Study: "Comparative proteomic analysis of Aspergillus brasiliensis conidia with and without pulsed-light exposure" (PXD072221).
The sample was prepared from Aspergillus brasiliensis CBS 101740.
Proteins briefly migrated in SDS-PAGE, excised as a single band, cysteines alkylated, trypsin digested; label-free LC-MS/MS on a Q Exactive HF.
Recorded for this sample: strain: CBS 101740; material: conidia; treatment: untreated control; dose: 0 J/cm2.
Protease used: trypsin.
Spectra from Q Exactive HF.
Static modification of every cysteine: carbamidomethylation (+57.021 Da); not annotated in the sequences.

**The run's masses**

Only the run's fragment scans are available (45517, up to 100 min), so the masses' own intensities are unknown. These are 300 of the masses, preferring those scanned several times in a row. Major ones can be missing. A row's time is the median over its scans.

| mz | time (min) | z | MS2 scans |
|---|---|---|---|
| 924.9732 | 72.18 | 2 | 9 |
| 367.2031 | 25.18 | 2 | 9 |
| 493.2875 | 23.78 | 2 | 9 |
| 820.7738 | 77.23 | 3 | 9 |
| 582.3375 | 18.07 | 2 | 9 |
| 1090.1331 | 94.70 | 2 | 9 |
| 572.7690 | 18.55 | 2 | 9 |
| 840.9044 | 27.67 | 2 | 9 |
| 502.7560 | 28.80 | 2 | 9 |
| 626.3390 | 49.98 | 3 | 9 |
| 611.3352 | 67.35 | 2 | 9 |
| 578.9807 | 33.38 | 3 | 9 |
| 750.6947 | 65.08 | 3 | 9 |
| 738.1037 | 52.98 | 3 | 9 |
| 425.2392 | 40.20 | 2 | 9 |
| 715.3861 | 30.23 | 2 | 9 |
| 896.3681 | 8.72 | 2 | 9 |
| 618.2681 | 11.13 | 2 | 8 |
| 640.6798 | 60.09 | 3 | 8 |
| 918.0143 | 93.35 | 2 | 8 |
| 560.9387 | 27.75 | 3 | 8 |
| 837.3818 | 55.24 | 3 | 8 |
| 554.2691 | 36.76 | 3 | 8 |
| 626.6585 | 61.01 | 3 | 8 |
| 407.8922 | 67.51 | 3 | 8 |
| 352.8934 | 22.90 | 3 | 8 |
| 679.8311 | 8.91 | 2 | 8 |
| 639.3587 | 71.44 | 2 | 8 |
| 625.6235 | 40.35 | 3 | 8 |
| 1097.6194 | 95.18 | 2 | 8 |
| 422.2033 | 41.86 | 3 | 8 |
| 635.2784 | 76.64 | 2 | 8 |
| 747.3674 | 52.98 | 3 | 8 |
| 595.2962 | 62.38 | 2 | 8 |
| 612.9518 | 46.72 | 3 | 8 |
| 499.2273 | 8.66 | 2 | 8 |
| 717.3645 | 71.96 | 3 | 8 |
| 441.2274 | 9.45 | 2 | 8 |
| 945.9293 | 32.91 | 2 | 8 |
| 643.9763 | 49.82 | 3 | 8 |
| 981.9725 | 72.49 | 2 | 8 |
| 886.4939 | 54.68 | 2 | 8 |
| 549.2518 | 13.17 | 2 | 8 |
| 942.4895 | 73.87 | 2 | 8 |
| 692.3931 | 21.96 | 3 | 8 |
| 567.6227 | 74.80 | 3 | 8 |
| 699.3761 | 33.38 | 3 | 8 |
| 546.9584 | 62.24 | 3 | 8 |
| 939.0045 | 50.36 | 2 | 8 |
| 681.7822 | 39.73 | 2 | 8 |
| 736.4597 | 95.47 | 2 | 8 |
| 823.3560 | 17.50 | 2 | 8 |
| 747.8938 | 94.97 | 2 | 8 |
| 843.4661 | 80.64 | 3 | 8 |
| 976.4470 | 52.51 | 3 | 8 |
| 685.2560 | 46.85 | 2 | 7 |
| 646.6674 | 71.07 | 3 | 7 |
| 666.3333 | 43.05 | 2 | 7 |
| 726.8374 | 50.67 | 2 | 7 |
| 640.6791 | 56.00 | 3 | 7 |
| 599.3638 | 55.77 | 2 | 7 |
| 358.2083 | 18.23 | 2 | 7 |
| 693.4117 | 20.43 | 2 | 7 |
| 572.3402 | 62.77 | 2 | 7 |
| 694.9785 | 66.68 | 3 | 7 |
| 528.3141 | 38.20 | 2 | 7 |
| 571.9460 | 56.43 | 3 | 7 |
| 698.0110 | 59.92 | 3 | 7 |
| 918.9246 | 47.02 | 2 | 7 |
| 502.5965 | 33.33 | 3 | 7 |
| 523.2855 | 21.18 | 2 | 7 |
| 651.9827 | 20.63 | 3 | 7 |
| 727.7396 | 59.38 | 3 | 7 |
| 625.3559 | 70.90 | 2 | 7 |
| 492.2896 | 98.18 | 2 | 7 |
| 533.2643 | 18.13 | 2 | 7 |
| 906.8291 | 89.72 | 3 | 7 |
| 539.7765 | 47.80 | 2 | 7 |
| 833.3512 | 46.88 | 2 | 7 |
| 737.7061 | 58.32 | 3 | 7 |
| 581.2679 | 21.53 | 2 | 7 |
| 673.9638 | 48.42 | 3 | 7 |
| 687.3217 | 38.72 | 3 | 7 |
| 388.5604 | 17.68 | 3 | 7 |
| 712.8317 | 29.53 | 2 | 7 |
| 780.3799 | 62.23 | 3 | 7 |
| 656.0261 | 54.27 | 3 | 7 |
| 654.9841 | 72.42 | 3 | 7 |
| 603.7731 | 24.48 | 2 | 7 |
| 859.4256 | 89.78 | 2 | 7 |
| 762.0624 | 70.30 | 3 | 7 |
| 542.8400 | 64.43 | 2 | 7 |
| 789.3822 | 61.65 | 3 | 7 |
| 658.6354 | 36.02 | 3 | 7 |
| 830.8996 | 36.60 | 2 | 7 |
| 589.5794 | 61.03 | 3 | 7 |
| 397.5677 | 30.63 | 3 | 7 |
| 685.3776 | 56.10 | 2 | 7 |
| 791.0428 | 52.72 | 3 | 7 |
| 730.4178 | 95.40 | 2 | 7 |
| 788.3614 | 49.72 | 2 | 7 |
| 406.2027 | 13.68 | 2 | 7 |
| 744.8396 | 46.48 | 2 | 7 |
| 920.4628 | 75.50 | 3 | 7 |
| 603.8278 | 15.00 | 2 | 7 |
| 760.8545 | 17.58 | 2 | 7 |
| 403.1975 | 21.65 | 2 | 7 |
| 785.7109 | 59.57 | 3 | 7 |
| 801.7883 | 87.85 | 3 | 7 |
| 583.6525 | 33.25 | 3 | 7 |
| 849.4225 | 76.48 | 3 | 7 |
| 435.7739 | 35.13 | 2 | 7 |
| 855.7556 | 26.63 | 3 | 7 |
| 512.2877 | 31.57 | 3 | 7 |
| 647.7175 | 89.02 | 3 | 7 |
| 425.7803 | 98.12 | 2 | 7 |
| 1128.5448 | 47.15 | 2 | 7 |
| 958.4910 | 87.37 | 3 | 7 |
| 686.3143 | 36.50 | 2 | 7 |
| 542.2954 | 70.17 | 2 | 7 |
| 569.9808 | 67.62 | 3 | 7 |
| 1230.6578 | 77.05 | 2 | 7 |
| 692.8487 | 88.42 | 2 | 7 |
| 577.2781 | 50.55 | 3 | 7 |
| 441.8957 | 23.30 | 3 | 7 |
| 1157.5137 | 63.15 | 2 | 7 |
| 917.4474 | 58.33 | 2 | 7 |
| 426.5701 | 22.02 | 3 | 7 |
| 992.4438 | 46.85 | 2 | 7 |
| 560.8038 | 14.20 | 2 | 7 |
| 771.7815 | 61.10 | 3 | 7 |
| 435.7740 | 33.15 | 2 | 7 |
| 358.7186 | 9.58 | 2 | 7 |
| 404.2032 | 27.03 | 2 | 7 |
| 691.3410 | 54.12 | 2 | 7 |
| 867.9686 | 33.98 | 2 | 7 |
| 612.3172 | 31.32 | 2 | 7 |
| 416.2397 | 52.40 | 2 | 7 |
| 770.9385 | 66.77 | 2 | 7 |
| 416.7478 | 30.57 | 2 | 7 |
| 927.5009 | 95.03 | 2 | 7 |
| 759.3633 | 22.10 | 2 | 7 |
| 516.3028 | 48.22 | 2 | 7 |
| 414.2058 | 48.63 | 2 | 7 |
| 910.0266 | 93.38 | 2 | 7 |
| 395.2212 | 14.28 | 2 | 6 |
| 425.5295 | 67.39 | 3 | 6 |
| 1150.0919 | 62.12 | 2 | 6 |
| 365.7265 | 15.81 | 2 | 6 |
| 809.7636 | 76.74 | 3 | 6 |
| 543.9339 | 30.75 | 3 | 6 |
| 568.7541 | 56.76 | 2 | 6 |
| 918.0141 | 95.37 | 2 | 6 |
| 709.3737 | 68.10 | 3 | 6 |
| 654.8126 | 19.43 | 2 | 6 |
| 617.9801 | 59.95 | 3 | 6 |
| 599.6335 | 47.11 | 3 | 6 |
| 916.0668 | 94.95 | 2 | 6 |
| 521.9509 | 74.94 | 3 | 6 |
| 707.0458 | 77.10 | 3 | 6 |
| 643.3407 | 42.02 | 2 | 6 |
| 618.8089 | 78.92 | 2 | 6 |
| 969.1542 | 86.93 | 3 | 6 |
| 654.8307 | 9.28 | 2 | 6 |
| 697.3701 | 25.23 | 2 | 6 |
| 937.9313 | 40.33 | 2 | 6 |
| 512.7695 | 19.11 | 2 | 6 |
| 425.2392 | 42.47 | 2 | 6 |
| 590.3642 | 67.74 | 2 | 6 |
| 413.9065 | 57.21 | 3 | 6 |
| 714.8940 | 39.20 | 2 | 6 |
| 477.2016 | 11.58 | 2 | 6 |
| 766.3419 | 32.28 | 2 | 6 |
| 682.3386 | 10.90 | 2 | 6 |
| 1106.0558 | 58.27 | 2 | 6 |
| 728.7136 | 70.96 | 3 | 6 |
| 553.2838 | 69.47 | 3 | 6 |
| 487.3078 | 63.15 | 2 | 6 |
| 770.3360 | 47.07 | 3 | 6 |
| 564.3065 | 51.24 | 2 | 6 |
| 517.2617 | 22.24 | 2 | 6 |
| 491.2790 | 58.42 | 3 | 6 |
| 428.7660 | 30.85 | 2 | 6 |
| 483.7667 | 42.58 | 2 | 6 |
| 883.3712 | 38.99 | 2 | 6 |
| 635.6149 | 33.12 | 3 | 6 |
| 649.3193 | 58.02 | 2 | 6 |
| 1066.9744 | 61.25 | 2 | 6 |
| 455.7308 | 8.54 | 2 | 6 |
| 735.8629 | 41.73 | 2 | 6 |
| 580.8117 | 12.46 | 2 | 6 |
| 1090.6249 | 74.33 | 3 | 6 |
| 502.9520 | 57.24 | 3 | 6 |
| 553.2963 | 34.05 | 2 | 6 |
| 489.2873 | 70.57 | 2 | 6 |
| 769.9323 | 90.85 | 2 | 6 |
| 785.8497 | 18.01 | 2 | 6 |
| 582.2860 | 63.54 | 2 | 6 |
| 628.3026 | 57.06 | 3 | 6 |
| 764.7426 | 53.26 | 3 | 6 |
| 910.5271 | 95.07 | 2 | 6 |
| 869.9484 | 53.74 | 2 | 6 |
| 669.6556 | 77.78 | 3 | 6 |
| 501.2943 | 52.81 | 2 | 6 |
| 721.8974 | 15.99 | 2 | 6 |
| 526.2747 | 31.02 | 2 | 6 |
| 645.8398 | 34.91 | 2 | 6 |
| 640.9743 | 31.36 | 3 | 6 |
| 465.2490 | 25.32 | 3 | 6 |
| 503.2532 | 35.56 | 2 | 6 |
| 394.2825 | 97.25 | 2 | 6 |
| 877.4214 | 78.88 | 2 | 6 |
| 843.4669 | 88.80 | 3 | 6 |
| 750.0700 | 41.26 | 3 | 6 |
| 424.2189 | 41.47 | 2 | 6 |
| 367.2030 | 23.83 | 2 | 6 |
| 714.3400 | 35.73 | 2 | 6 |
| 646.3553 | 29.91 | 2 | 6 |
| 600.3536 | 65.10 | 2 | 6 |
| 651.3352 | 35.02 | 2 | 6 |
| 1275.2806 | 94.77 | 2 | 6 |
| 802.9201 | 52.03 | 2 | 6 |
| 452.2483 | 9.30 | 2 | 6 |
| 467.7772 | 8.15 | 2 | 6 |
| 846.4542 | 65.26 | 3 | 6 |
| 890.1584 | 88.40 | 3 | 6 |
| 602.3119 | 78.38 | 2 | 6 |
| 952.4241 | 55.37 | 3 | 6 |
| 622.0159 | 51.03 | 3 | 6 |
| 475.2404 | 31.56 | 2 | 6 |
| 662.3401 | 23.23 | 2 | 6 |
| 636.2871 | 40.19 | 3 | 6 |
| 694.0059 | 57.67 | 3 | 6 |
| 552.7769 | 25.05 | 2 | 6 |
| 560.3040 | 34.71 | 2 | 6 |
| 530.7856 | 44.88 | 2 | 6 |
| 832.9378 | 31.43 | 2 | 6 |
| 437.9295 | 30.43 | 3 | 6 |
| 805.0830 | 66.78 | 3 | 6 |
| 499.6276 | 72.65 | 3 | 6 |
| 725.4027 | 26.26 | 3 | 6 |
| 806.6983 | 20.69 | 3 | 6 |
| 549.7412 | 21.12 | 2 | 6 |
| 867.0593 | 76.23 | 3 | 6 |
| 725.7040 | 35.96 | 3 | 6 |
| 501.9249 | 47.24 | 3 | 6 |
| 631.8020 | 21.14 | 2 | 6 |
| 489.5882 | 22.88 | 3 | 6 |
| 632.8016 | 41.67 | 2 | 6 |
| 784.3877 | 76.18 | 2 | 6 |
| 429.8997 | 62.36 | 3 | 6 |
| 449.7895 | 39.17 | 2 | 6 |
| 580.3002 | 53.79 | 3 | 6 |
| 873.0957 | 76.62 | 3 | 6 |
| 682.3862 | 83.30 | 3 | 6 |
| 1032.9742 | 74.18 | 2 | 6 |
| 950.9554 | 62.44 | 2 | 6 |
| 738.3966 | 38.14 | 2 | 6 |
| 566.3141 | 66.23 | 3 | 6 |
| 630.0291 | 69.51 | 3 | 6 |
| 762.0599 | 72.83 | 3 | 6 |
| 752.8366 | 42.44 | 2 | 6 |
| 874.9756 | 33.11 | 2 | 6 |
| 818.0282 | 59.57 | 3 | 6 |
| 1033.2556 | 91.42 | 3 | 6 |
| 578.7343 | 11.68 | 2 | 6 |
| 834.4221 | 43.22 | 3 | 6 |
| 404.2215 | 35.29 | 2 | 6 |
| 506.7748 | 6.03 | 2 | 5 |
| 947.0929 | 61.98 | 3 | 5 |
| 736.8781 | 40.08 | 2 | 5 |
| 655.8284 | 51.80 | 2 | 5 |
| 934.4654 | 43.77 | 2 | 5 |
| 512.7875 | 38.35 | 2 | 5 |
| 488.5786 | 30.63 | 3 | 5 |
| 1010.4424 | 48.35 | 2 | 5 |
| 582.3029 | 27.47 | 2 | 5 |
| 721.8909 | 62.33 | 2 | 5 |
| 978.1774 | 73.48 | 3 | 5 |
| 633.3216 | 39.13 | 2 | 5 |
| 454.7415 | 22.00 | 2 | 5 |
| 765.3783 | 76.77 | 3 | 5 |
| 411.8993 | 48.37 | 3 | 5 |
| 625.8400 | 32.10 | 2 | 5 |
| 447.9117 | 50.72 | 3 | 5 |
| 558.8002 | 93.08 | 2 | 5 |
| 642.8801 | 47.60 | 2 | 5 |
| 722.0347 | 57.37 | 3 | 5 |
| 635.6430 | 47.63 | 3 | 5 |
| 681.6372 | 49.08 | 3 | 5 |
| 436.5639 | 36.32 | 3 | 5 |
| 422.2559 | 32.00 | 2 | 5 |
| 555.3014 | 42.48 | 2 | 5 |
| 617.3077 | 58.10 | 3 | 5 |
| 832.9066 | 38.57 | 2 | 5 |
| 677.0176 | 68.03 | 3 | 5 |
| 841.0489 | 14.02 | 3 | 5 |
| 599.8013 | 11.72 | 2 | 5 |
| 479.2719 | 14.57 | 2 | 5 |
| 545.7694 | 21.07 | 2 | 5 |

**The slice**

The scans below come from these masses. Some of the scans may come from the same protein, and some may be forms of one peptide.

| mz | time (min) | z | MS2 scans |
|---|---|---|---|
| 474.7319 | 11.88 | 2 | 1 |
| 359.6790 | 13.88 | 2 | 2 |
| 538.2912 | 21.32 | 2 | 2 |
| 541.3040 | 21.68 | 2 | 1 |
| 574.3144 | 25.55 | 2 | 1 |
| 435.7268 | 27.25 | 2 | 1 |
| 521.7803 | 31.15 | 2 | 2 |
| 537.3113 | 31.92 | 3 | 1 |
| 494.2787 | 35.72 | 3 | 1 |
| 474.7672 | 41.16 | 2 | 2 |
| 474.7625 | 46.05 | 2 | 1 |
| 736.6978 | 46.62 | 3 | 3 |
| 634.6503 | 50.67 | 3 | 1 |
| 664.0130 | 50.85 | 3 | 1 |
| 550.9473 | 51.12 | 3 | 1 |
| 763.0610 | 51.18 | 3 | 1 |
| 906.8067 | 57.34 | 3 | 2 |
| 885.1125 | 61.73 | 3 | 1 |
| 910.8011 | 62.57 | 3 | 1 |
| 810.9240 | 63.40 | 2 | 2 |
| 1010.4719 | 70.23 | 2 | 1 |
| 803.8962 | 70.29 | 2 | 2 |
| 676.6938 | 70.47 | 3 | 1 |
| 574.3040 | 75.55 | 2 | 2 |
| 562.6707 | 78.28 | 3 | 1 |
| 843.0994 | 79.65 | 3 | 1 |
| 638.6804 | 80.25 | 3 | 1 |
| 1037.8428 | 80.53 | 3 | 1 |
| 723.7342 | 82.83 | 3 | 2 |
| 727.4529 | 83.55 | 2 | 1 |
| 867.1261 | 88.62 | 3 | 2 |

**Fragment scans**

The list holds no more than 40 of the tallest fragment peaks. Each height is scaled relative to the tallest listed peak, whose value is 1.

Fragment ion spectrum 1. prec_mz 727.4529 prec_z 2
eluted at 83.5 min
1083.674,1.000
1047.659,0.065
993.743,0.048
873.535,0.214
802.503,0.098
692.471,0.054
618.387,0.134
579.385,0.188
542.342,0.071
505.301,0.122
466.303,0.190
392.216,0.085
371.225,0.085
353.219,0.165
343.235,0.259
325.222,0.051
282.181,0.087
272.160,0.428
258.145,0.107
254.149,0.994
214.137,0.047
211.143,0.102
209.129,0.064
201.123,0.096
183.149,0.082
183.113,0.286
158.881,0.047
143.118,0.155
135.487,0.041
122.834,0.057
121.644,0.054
Fragment ions:
  183.113 b(2)-H2O
  183.149 internal PL-CO
  201.123 b(2)
  211.143 internal PL
  254.149 b(3)-H2O
  258.145 internal SAV
  272.160 b(3)
  282.181 internal PLA
  343.235 a(4)
  353.219 b(4)-H2O
  371.225 b(4)
  392.216 y(4)
  466.303 internal PLAAI
  505.301 y(5)
  542.342 y(11)++
  579.385 internal PLAAIL
  618.387 y(6)
  802.503 y(8)
  873.535 y(9)
  1083.674 y(11)
Call: LSAVPLAAILLSTGK
Reliability: 99%

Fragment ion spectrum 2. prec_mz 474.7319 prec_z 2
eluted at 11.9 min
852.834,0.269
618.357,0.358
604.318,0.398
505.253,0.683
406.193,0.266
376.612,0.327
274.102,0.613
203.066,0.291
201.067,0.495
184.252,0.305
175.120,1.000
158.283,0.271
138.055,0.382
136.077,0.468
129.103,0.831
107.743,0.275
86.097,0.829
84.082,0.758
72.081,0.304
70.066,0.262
Fragment ions:
  72.081 V immonium
  175.120 y(1)
  203.066 b(2)
  274.102 b(3)
  406.193 y(3)
  505.253 y(4)
  604.318 y(5)
Call: SDAAVVACR
Reliability: 99%

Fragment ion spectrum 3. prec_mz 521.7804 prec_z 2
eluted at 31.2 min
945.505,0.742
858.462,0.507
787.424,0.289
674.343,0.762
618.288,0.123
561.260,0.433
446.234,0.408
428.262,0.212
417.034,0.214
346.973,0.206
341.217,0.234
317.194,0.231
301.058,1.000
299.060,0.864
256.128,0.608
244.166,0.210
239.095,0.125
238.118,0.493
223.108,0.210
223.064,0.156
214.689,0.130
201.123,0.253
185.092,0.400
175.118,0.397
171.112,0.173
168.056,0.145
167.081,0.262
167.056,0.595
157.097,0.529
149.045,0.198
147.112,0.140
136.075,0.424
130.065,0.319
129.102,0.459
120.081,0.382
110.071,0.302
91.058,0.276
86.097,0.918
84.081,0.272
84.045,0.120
Fragment ions:
  84.045 E-H2O immonium
  86.097 L/I immonium
  157.097 a(2)
  167.081 b(2)-H2O
  175.118 y(1)
  185.092 b(2)
  238.118 b(3)-H2O
  256.128 b(3)
  317.194 y(3)
  446.234 y(4)
  561.260 y(5)
  674.343 y(6)
  787.424 y(7)
  858.462 y(8)
  945.505 y(9)
Call: PSALLDEAAR
Reliability: 99%

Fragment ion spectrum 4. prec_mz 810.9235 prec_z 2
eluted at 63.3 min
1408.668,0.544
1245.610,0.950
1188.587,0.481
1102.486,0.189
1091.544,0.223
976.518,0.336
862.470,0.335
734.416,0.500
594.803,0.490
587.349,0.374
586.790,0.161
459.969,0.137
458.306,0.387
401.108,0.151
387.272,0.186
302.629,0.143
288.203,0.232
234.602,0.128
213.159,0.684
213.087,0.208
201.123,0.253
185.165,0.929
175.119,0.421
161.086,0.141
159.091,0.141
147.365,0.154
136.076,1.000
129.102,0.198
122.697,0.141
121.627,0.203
Fragment ions:
  136.076 Y immonium
  175.119 y(1)
  185.165 a(2)
  213.087 internal PD
  213.159 b(2)
  288.203 y(2)
  387.272 y(3)
  458.306 y(4)
  587.349 y(5)
  594.803 y(10)++
  734.416 y(6)
  862.470 y(7)
  976.518 y(8)
  1091.544 y(9)
  1188.587 y(10)
  1245.610 y(11)
  1408.668 y(12)
Call: VLYGPDNQFEAVIR
Reliability: 99%

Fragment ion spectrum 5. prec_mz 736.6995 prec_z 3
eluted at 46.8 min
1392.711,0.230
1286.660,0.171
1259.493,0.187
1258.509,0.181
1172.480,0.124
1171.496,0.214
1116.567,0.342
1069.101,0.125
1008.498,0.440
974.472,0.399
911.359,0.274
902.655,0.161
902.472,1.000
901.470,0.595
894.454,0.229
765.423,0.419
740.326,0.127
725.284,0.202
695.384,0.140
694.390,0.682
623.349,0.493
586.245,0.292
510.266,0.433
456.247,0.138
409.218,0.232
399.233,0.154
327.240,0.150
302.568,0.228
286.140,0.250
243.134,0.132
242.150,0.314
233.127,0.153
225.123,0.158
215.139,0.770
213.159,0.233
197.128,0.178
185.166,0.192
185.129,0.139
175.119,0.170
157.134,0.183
Fragment ions: no assignments
Call: unidentified

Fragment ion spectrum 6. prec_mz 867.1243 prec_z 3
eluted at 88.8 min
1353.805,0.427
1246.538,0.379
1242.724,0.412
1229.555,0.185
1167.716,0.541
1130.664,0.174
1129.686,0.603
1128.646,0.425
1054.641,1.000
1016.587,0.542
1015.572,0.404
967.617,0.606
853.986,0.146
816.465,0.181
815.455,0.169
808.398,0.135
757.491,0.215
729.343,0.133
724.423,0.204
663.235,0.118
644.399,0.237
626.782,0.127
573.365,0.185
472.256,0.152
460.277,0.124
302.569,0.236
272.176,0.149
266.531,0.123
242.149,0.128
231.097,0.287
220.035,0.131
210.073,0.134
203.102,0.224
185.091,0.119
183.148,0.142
Fragment ions:
  185.091 internal SP
  203.102 a(2)
  231.097 b(2)
  242.149 internal IAG
  460.277 y(4)
  573.365 y(5)
  644.399 y(6)
  663.235 b(6)
  757.491 y(7)
  967.617 y(9)
  1054.641 y(10)
  1167.716 y(11)
  1246.538 b(12)
  1353.805 y(12)
Call: TETSEDEIAGNVWISPLLALELAK
Reliability: 90%

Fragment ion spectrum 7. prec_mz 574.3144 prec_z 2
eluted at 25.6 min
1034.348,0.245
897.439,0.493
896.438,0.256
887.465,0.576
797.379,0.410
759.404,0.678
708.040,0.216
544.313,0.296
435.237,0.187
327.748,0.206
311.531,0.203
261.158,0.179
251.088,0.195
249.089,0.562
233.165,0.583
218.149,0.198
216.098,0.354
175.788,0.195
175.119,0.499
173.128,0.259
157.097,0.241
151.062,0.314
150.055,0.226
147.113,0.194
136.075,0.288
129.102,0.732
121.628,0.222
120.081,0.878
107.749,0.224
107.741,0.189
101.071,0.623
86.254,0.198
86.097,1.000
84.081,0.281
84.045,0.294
Fragment ions:
  84.045 Q-NH3 immonium
  86.097 L/I immonium
  101.071 Q immonium
  120.081 F immonium
  175.119 y(1)
  233.165 a(2)
  261.158 b(2)
  435.237 y(8)-H2O++
  544.313 y(5)
  759.404 y(7)
  887.465 y(8)
Call: FLQSQGQLAR
Reliability: 90%

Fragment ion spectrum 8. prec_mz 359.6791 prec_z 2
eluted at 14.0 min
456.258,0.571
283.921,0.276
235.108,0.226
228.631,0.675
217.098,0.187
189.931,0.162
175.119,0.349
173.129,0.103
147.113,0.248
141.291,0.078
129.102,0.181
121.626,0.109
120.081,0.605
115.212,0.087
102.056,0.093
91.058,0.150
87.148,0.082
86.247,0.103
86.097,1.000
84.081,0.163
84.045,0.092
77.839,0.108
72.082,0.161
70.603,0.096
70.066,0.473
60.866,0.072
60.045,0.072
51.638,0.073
Fragment ions: no assignments
Call: unassigned

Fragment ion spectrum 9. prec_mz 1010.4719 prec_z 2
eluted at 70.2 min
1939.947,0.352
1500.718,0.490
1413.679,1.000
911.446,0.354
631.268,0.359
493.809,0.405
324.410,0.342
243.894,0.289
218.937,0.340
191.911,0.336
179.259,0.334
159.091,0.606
Fragment ions:
  159.091 W immonium
  911.446 y(8)
  1413.679 y(12)
  1500.718 y(13)
Call: GSSWTSPYELDSSSIQFK as its M+1 isotope
Reliability: 60%

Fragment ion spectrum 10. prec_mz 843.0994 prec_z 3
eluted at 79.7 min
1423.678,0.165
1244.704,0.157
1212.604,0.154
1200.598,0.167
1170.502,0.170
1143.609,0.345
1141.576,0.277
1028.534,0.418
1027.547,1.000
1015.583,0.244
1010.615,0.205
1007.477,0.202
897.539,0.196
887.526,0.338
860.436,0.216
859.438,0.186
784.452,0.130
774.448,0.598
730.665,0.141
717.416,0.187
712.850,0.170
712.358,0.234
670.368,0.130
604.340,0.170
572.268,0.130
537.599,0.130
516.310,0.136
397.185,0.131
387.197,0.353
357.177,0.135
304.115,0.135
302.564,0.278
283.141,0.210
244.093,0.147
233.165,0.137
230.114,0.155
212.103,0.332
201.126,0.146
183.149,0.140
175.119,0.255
Fragment ions:
  175.119 y(1)
  244.093 b(2)
  283.141 internal PNA
  357.177 b(3)
  604.340 y(5)
  717.416 y(6)
  774.448 y(7)
  887.526 y(8)
  1015.583 y(9)
  1028.534 y(19)-H2O++
  1170.502 b(11)
  1244.704 y(11)
Call: QDLPNAM(ox)SPAEITQQLGLQSLTR
Reliability: 90%

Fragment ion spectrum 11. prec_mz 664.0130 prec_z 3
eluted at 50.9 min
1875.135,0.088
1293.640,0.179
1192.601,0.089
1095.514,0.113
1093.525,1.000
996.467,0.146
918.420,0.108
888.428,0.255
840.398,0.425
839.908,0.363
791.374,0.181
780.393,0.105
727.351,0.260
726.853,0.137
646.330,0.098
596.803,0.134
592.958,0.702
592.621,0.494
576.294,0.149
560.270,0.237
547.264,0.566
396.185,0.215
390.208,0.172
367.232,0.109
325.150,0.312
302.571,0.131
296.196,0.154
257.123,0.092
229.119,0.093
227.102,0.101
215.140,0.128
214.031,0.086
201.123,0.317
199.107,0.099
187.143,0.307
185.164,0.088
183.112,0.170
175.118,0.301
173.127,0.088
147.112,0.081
Fragment ions:
  175.118 y(1)
  187.143 internal IT-CO
  199.107 internal PT
  201.123 a(2)
  215.140 internal IT
  229.119 b(2)
  257.123 internal NAA
  325.150 b(3)-H2O
  390.208 y(3)
  396.185 b(4)-H2O
  547.264 y(9)++
  596.803 y(10)++
  780.393 y(6)
  996.467 y(8)
  1093.525 y(9)
  1192.601 y(10)
  1293.640 y(11)
Call: EVNAAVITVPTDFKDSQR
Reliability: 90%

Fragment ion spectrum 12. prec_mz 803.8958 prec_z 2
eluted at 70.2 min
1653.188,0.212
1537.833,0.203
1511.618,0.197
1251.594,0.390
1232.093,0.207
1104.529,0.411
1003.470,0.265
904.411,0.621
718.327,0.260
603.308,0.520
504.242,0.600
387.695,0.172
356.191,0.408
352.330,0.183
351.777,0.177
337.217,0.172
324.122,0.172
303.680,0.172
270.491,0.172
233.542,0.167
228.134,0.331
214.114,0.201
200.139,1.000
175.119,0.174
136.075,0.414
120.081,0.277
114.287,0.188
Fragment ions:
  120.081 F immonium
  200.139 a(2)
  228.134 b(2)
  356.191 b(3)
  504.242 y(5)
  603.308 y(6)
  718.327 y(7)
  904.411 y(8)
  1003.470 y(9)
  1104.529 y(10)
  1251.594 y(11)
Call: NIQFTVWDVGGQDK
Reliability: 99%

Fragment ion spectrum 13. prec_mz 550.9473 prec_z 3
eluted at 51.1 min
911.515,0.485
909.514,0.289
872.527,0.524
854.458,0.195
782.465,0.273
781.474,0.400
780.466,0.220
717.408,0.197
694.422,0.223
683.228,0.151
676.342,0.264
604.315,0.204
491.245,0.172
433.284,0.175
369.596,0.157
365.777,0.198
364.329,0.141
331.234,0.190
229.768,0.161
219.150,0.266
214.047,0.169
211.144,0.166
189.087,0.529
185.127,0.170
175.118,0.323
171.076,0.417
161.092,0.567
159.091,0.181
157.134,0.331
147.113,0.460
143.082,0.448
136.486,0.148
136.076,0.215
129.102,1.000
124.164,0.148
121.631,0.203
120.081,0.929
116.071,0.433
Fragment ions:
  157.134 a(2)
  175.118 y(1)
  185.127 b(2)
  491.245 y(4)
  604.315 y(5)
  676.342 y(12)++
  717.408 y(6)
  854.458 y(7)
Call: IADGPDEVHLLQMGR
Reliability: 99%

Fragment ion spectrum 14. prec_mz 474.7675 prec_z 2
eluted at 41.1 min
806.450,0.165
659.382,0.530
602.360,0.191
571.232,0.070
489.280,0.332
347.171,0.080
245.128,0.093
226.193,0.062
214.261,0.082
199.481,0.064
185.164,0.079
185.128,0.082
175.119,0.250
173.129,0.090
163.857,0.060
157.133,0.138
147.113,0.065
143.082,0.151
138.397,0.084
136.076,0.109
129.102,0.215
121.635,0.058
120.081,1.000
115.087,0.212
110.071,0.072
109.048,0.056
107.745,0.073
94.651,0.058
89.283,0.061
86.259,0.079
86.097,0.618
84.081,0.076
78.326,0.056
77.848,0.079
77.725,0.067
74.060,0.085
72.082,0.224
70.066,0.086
Fragment ions:
  86.097 L/I immonium
  115.087 a(2)
  120.081 F immonium
  143.082 b(2)
  175.119 y(1)
  347.171 b(4)
  489.280 y(4)
  602.360 y(5)
  659.382 y(6)
  806.450 y(7)
Call: AAFGISNIR
Reliability: 99%

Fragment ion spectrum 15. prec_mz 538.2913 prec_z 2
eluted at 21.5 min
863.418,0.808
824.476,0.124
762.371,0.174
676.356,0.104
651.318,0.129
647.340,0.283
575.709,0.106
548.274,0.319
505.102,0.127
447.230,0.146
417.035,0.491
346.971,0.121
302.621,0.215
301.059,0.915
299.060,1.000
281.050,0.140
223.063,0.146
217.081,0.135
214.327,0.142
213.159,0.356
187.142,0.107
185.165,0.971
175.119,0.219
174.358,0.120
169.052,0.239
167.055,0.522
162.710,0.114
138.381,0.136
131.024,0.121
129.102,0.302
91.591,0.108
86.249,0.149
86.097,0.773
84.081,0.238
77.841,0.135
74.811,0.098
Fragment ions:
  86.097 L/I immonium
  175.119 y(1)
  185.165 a(2)
  213.159 b(2)
  447.230 y(4)
  548.274 y(5)
  647.340 y(6)
  762.371 y(7)
  863.418 y(8)
Call: LVTDVTNASR
Reliability: 99%

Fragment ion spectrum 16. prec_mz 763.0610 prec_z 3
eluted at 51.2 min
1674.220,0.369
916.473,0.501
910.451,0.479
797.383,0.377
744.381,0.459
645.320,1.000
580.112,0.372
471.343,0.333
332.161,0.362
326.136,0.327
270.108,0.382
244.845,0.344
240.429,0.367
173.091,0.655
Fragment ions:
  173.091 internal TA
  645.320 y(6)
  744.381 y(7)
  797.383 b(7)
  910.451 b(8)
  916.473 y(9)
Call: EHTTLSQIPTYVTAVPNGTEK as its M+1 isotope
Reliability: 90%

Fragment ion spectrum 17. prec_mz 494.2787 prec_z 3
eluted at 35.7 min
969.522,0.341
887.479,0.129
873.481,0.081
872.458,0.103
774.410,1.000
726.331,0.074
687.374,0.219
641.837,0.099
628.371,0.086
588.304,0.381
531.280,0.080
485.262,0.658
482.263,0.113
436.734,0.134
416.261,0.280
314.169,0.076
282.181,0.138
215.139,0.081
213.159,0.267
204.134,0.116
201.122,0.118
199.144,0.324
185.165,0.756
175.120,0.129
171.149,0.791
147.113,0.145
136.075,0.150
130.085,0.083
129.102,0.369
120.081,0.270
Fragment ions:
  129.102 y(1)-H2O
  130.085 y(1)-NH3
  147.113 y(1)
  171.149 a(2)
  199.144 b(2)
  204.134 y(2)
  314.169 internal VVD
  436.734 y(7)++
  485.262 y(8)++
  641.837 y(11)++
  872.458 y(7)
  969.522 y(8)
Call: VVVVDPPKEWQGK
Reliability: 90%

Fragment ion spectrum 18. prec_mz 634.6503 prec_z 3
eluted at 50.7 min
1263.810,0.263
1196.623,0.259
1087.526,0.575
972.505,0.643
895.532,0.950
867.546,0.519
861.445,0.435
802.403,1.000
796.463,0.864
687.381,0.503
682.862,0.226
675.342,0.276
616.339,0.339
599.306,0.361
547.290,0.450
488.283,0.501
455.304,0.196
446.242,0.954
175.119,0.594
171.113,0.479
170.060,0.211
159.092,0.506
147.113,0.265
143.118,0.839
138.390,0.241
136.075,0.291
Fragment ions:
  143.118 a(2)
  159.092 W immonium
  171.113 b(2)
  175.119 y(1)
  488.283 y(4)
  599.306 y(5)-NH3
  616.339 y(5)
  687.381 y(6)
  802.403 y(7)
  972.505 y(9)
  1087.526 y(10)
Call: GLTWNDKDGIDAQEALR
Reliability: 99%

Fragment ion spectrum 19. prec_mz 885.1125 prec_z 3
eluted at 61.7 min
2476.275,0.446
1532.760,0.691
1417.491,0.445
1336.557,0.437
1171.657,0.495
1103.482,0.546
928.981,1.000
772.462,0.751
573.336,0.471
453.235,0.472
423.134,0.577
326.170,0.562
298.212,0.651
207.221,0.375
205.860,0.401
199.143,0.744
Fragment ions:
  326.170 internal PEV
  772.462 y(6)
  928.981 y(17)++
  1171.657 y(10)
  2476.275 y(22)-H2O
Call: SAFLM(ox)TEPEVASSDATNIQLDIKR as its M+1 isotope
Reliability: 60%

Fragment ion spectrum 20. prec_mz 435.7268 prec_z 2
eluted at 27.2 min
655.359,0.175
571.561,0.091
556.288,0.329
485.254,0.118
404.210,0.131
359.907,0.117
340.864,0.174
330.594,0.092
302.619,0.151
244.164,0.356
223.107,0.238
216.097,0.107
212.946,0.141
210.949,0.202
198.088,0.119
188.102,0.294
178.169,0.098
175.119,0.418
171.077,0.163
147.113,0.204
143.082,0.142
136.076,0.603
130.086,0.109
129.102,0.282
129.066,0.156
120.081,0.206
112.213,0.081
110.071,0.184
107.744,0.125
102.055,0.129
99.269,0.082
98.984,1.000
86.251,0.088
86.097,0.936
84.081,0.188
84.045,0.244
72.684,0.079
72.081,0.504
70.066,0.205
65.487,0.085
Fragment ions:
  72.081 V immonium
  120.081 F immonium
  136.076 Y immonium
  175.119 y(1)
  188.102 a(2)
  198.088 b(2)-H2O
  216.097 b(2)
  485.254 y(3)
  556.288 y(4)
  655.359 y(5)
Call: NTVAYFR
Reliability: 90%

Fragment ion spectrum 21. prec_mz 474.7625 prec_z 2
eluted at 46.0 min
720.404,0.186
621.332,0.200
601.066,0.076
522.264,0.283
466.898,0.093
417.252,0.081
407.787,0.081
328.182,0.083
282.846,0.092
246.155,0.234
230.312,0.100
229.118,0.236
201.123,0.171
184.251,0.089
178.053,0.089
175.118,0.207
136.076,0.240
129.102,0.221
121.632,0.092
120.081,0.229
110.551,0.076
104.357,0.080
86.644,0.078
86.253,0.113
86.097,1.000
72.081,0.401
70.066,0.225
Fragment ions:
  72.081 V immonium
  86.097 L/I immonium
  120.081 F immonium
  175.118 y(1)
  201.123 a(2)
  229.118 b(2)
  246.155 y(2)
  328.182 b(3)
  522.264 y(4)
  621.332 y(5)
  720.404 y(6)
Call: IDVVFEAR
Reliability: 99%

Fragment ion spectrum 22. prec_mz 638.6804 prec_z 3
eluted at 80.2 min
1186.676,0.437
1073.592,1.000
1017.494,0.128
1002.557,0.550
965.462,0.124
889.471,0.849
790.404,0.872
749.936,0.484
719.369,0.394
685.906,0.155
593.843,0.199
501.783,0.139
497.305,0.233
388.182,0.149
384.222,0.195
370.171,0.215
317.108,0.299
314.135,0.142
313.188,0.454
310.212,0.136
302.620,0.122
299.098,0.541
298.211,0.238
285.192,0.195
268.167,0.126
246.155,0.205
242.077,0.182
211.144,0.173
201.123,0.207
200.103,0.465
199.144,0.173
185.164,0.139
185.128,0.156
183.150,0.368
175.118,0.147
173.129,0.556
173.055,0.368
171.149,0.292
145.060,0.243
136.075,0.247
Fragment ions:
  145.060 a(2)
  173.055 b(2)
  175.118 y(1)
  185.128 internal AL
  200.103 internal GAA
  242.077 b(3)-H2O
  246.155 y(2)
  298.211 internal ALI
  299.098 b(4)-H2O
  313.188 internal GAAL
  317.108 b(4)
  501.783 y(9)++
  593.843 y(11)++
  685.906 y(13)++
  719.369 y(6)
  749.936 y(15)++
  790.404 y(7)
  889.471 y(8)
  1002.557 y(9)
  1073.592 y(10)
  1186.676 y(11)
Call: DGSGVGAALIALVASKEEAR
Reliability: 99%

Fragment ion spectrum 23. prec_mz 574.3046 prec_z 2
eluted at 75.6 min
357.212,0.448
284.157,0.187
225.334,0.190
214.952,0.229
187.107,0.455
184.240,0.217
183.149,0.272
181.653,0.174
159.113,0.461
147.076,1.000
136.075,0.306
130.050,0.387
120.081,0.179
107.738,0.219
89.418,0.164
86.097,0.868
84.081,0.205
Fragment ions:
  86.097 L/I immonium
  120.081 F immonium
  130.050 y(1)-NH3
  147.076 y(1)
  159.113 a(2)
  187.107 b(2)
  357.212 y(3)
Call: SVTFGGIEPLQ
Reliability: 45%

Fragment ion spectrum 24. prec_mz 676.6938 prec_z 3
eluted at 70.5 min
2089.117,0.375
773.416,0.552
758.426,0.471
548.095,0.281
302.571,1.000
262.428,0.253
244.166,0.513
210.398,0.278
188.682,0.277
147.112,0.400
Fragment ions:
  147.112 y(1)
  244.166 y(2)
  758.426 y(14)++
  773.416 y(7)
Call: ADTPQSIVDLSKPFDGLPK
Reliability: 60%

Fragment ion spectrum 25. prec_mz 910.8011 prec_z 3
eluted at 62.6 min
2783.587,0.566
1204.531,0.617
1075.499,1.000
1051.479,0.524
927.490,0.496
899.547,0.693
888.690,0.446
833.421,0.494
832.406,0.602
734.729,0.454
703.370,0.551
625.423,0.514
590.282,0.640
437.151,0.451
Fragment ions:
  590.282 y(5)
  703.370 y(6)
  832.406 y(7)
  899.547 b(8)
  1075.499 y(9)
  1204.531 y(10)
Call: KTTLQLLTPEDATLENEELSQEAR as its M+1 isotope
Reliability: 90%

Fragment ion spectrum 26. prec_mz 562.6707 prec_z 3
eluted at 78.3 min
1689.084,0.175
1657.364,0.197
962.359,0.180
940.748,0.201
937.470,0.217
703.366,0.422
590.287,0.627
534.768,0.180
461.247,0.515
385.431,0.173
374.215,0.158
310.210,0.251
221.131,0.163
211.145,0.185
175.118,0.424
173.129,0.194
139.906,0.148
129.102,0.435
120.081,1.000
Fragment ions:
  120.081 F immonium
  175.118 y(1)
  211.145 b(2)-NH3
  310.210 internal PLV
  374.215 y(4)
  461.247 y(5)
  590.287 y(6)
  703.366 y(7)
  937.470 y(9)
Call: VKLPLVVSFLESGAAR
Reliability: 90%

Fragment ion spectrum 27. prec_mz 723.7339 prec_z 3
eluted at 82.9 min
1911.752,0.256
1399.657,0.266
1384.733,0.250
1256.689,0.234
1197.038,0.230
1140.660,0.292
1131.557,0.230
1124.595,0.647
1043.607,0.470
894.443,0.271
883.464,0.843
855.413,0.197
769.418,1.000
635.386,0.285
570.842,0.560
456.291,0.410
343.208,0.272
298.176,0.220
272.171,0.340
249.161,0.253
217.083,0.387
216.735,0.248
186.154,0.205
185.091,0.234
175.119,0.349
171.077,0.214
Fragment ions:
  175.119 y(1)
  185.091 b(2)-H2O
  217.083 internal SE
  272.171 y(2)
  298.176 b(3)-H2O
  343.208 y(3)
  456.291 y(4)
  769.418 y(7)
  883.464 y(8)
  1124.595 y(11)
  1384.733 y(13)
Call: TTILAPSTFIGAINPSELAPR
Reliability: 90%

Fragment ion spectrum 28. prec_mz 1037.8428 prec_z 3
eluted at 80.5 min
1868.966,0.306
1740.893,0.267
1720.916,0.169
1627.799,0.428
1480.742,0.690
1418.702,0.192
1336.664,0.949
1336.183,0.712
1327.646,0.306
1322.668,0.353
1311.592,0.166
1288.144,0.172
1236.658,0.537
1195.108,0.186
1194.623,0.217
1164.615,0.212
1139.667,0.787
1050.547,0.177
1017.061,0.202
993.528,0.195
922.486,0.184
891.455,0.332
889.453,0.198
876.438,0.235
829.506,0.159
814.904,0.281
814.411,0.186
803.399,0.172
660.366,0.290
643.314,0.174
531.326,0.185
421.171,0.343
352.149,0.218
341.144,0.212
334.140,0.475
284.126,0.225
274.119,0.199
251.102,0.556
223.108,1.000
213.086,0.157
Fragment ions:
  223.108 a(2)
  251.102 b(2)
  284.126 internal PGE
  334.140 b(3)-H2O
  352.149 b(3)
  421.171 b(4)-H2O
  531.326 y(4)
  660.366 y(5)
  814.411 y(15)++
  922.486 y(7)
  993.528 y(8)
  1050.547 y(9)
  1164.615 y(10)
  1194.623 y(23)++
  1322.668 y(12)
  1327.646 y(26)-NH3++
  1336.183 y(26)++
  1480.742 y(14)
  1627.799 y(15)
  1740.893 y(16)
  1868.966 y(18)
Call: SYTSPGETGTFLGAIFGTGTNGAYVEKLDR as its M+2 isotope
Reliability: 99%

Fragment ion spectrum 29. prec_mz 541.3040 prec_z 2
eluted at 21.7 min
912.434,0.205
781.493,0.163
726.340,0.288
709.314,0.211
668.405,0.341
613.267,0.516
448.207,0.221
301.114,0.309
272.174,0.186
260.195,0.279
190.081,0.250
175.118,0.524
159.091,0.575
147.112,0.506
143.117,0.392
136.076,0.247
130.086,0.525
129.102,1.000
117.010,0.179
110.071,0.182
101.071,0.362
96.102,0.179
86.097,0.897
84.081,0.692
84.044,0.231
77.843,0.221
Fragment ions:
  84.044 Q-NH3 immonium
  84.081 K-NH3 immonium
  86.097 L/I immonium
  101.071 Q immonium
  110.071 H immonium
  129.102 y(1)-H2O
  130.086 y(1)-NH3
  147.112 y(1)
  260.195 y(2)
  301.114 b(3)
  668.405 y(6)
  709.314 b(7)
  781.493 y(7)
Call: DGQLHGTILK
Reliability: 99%

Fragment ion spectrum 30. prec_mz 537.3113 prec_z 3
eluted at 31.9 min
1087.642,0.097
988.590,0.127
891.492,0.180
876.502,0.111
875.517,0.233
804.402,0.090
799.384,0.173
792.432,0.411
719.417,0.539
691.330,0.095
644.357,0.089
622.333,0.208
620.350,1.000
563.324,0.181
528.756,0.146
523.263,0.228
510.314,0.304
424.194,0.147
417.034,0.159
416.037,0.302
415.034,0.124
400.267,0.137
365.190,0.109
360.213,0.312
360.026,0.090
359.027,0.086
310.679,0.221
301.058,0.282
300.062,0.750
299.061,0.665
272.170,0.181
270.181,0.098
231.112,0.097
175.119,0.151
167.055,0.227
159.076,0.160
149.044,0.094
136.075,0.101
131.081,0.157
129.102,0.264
Fragment ions:
  131.081 a(2)
  136.075 Y immonium
  159.076 b(2)
  175.119 y(1)
  270.181 internal VLG
  272.170 y(2)
  310.679 y(5)++
  360.213 y(6)++
  365.190 internal AGHV
  400.267 y(3)
  424.194 b(5)
  523.263 b(6)
  563.324 y(4)
  620.350 y(5)
  622.333 b(7)
  719.417 y(6)
  792.432 b(9)
  875.517 y(8)
  891.492 b(10)
  988.590 y(9)
  1087.642 y(10)
Call: SAAGHVVLGVVGYKPR
Reliability: 99%

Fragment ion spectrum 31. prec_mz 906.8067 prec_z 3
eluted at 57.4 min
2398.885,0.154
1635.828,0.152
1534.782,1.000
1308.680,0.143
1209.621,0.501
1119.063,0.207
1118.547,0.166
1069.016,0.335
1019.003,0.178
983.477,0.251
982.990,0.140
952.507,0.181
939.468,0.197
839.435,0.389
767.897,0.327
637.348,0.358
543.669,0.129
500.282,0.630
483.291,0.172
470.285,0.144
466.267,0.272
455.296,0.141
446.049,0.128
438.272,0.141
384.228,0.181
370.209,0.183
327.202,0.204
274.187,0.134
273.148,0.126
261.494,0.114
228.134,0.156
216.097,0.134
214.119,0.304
Fragment ions:
  214.119 internal VN
  216.097 internal SQ
  228.134 internal NI
  274.187 y(2)
  327.202 internal VNI
  370.209 b(4)
  455.296 a(5)
  466.267 b(5)-NH3
  483.291 b(5)
  500.282 y(4)
  637.348 y(5)
  767.897 y(14)++
  839.435 y(7)
  939.468 y(17)++
  952.507 y(8)
  982.990 y(18)++
  1069.016 y(20)++
  1118.547 y(21)++
  1209.621 y(11)
  1308.680 y(12)
  1534.782 y(14)
  1635.828 y(15)
Call: GVVNIVTASQNTPEVGEAITTHPEVR
Reliability: 99%

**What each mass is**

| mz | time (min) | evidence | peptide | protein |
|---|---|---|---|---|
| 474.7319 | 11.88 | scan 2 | SDAAVVACR | Uncharacterized protein (A0A1L9ULY6) |
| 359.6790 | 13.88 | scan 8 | unknown | - |
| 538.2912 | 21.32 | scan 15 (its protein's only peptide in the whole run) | LVTDVTNASR | glycerol kinase (A0A1L9UHI2) (rests on one peptide) |
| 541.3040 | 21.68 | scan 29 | DGQLHGTILK | alpha-glucosidase (A0A1L9UCF5) |
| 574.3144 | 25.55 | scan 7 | FLQSQGQLAR | DUF1750-domain-containing protein (A0A1L9V0W6) |
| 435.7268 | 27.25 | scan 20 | NTVAYFR | Uncharacterized protein (A0A1L9ULY6) |
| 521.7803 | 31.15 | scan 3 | PSALLDEAAR | Phosphotransferase (A0A1L9UE40) |
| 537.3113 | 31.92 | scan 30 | SAAGHVVLGVVGYKPR | Eukaryotic translation initiation factor 3 subunit D (A0A1L9UB42) |
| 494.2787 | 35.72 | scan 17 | VVVVDPPKEWQGK | alpha-glucosidase (A0A1L9UCF5) |
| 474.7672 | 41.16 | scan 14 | AAFGISNIR | Band 7 domain-containing protein (A0A1L9UWD1) |
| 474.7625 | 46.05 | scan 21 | IDVVFEAR | Protein HIR (A0A1L9UQS8) |
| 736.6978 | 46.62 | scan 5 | unknown | - |
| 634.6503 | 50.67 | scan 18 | GLTWNDKDGIDAQEALR | Adenylyl cyclase-associated protein (A0A1L9UPL0) |
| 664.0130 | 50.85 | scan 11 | EVNAAVITVPTDFKDSQR | Uncharacterized protein (A0A1L9ULY6) |
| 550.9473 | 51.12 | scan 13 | IADGPDEVHLLQMGR | SUN domain-containing protein (A0A1L9UAH4) |
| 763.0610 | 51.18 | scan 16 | EHTTLSQIPTYVTAVPNGTEK as its M+1 isotope | Phosphotransferase (A0A1L9UE40) |
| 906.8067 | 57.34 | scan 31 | GVVNIVTASQNTPEVGEAITTHPEVR | Succinate-semialdehyde dehydrogenase (A0A1L9UHW1) |
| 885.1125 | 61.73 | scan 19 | SAFLM(ox)TEPEVASSDATNIQLDIKR as its M+1 isotope (uncertain) | SUN domain-containing protein (A0A1L9UAH4), if the peptide is right |
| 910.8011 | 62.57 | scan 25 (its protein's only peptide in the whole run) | KTTLQLLTPEDATLENEELSQEAR as its M+1 isotope | Histone deacetylase interacting domain-containing protein (A0A1L9UJA8) (rests on one peptide) |
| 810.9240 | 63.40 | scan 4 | VLYGPDNQFEAVIR | alpha-glucosidase (A0A1L9UCF5) |
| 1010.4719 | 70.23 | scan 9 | GSSWTSPYELDSSSIQFK as its M+1 isotope (uncertain) | alpha-glucosidase (A0A1L9UCF5), if the peptide is right |
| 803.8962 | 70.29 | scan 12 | NIQFTVWDVGGQDK | ADP-ribosylation factor (A0A1L9UQ17) |
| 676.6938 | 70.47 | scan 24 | ADTPQSIVDLSKPFDGLPK (uncertain) | Protein HIR (A0A1L9UQS8), if the peptide is right |
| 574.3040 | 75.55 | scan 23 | SVTFGGIEPLQ (only a guess) | Succinate-semialdehyde dehydrogenase (A0A1L9UHW1), if the peptide is right |
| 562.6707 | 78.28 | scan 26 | VKLPLVVSFLESGAAR | alpha-glucosidase (A0A1L9UCF5) |
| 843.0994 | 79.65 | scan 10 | QDLPNAM(ox)SPAEITQQLGLQSLTR | ADP-ribosylation factor (A0A1L9UQ17) |
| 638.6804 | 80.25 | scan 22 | DGSGVGAALIALVASKEEAR | Phosphotransferase (A0A1L9UE40) |
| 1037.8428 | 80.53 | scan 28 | SYTSPGETGTFLGAIFGTGTNGAYVEKLDR as its M+2 isotope | Phosphotransferase (A0A1L9UE40) |
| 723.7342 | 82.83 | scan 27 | TTILAPSTFIGAINPSELAPR | Uncharacterized protein (A0A1L9ULY6) |
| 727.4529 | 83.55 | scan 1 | LSAVPLAAILLSTGK | Phosphotransferase (A0A1L9UE40) |
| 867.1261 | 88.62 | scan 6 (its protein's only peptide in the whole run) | TETSEDEIAGNVWISPLLALELAK | Cell pattern formation-associated protein stuA (A0A1L9UG18) (rests on one peptide) |

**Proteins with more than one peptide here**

- Scans 1, 3, 16, 22 and 28: 5 peptides of Phosphotransferase (ASPBRDRAFT_129535, A0A1L9UE40). These scans cover residues 2-11, 41-61, 217-246, 407-421 and 472-491 of its 495 residues.
- Scans 2, 11, 20 and 27: 4 peptides of Uncharacterized protein (ASPBRDRAFT_123590, A0A1L9ULY6). These scans cover residues 73-79, 146-163, 214-222 and 367-387 of its 566 residues.
- Scans 4, 17, 26 and 29: 4 peptides of alpha-glucosidase (ASPBRDRAFT_130580, A0A1L9UCF5). These scans cover residues 71-80, 88-103, 160-173 and 897-909 of its 957 residues. Scan 9 may belong here too.
- Scans 10 and 12: 2 peptides of ADP-ribosylation factor (ASPBRDRAFT_41524, A0A1L9UQ17). These scans cover residues 60-73 and 128-150 of its 183 residues.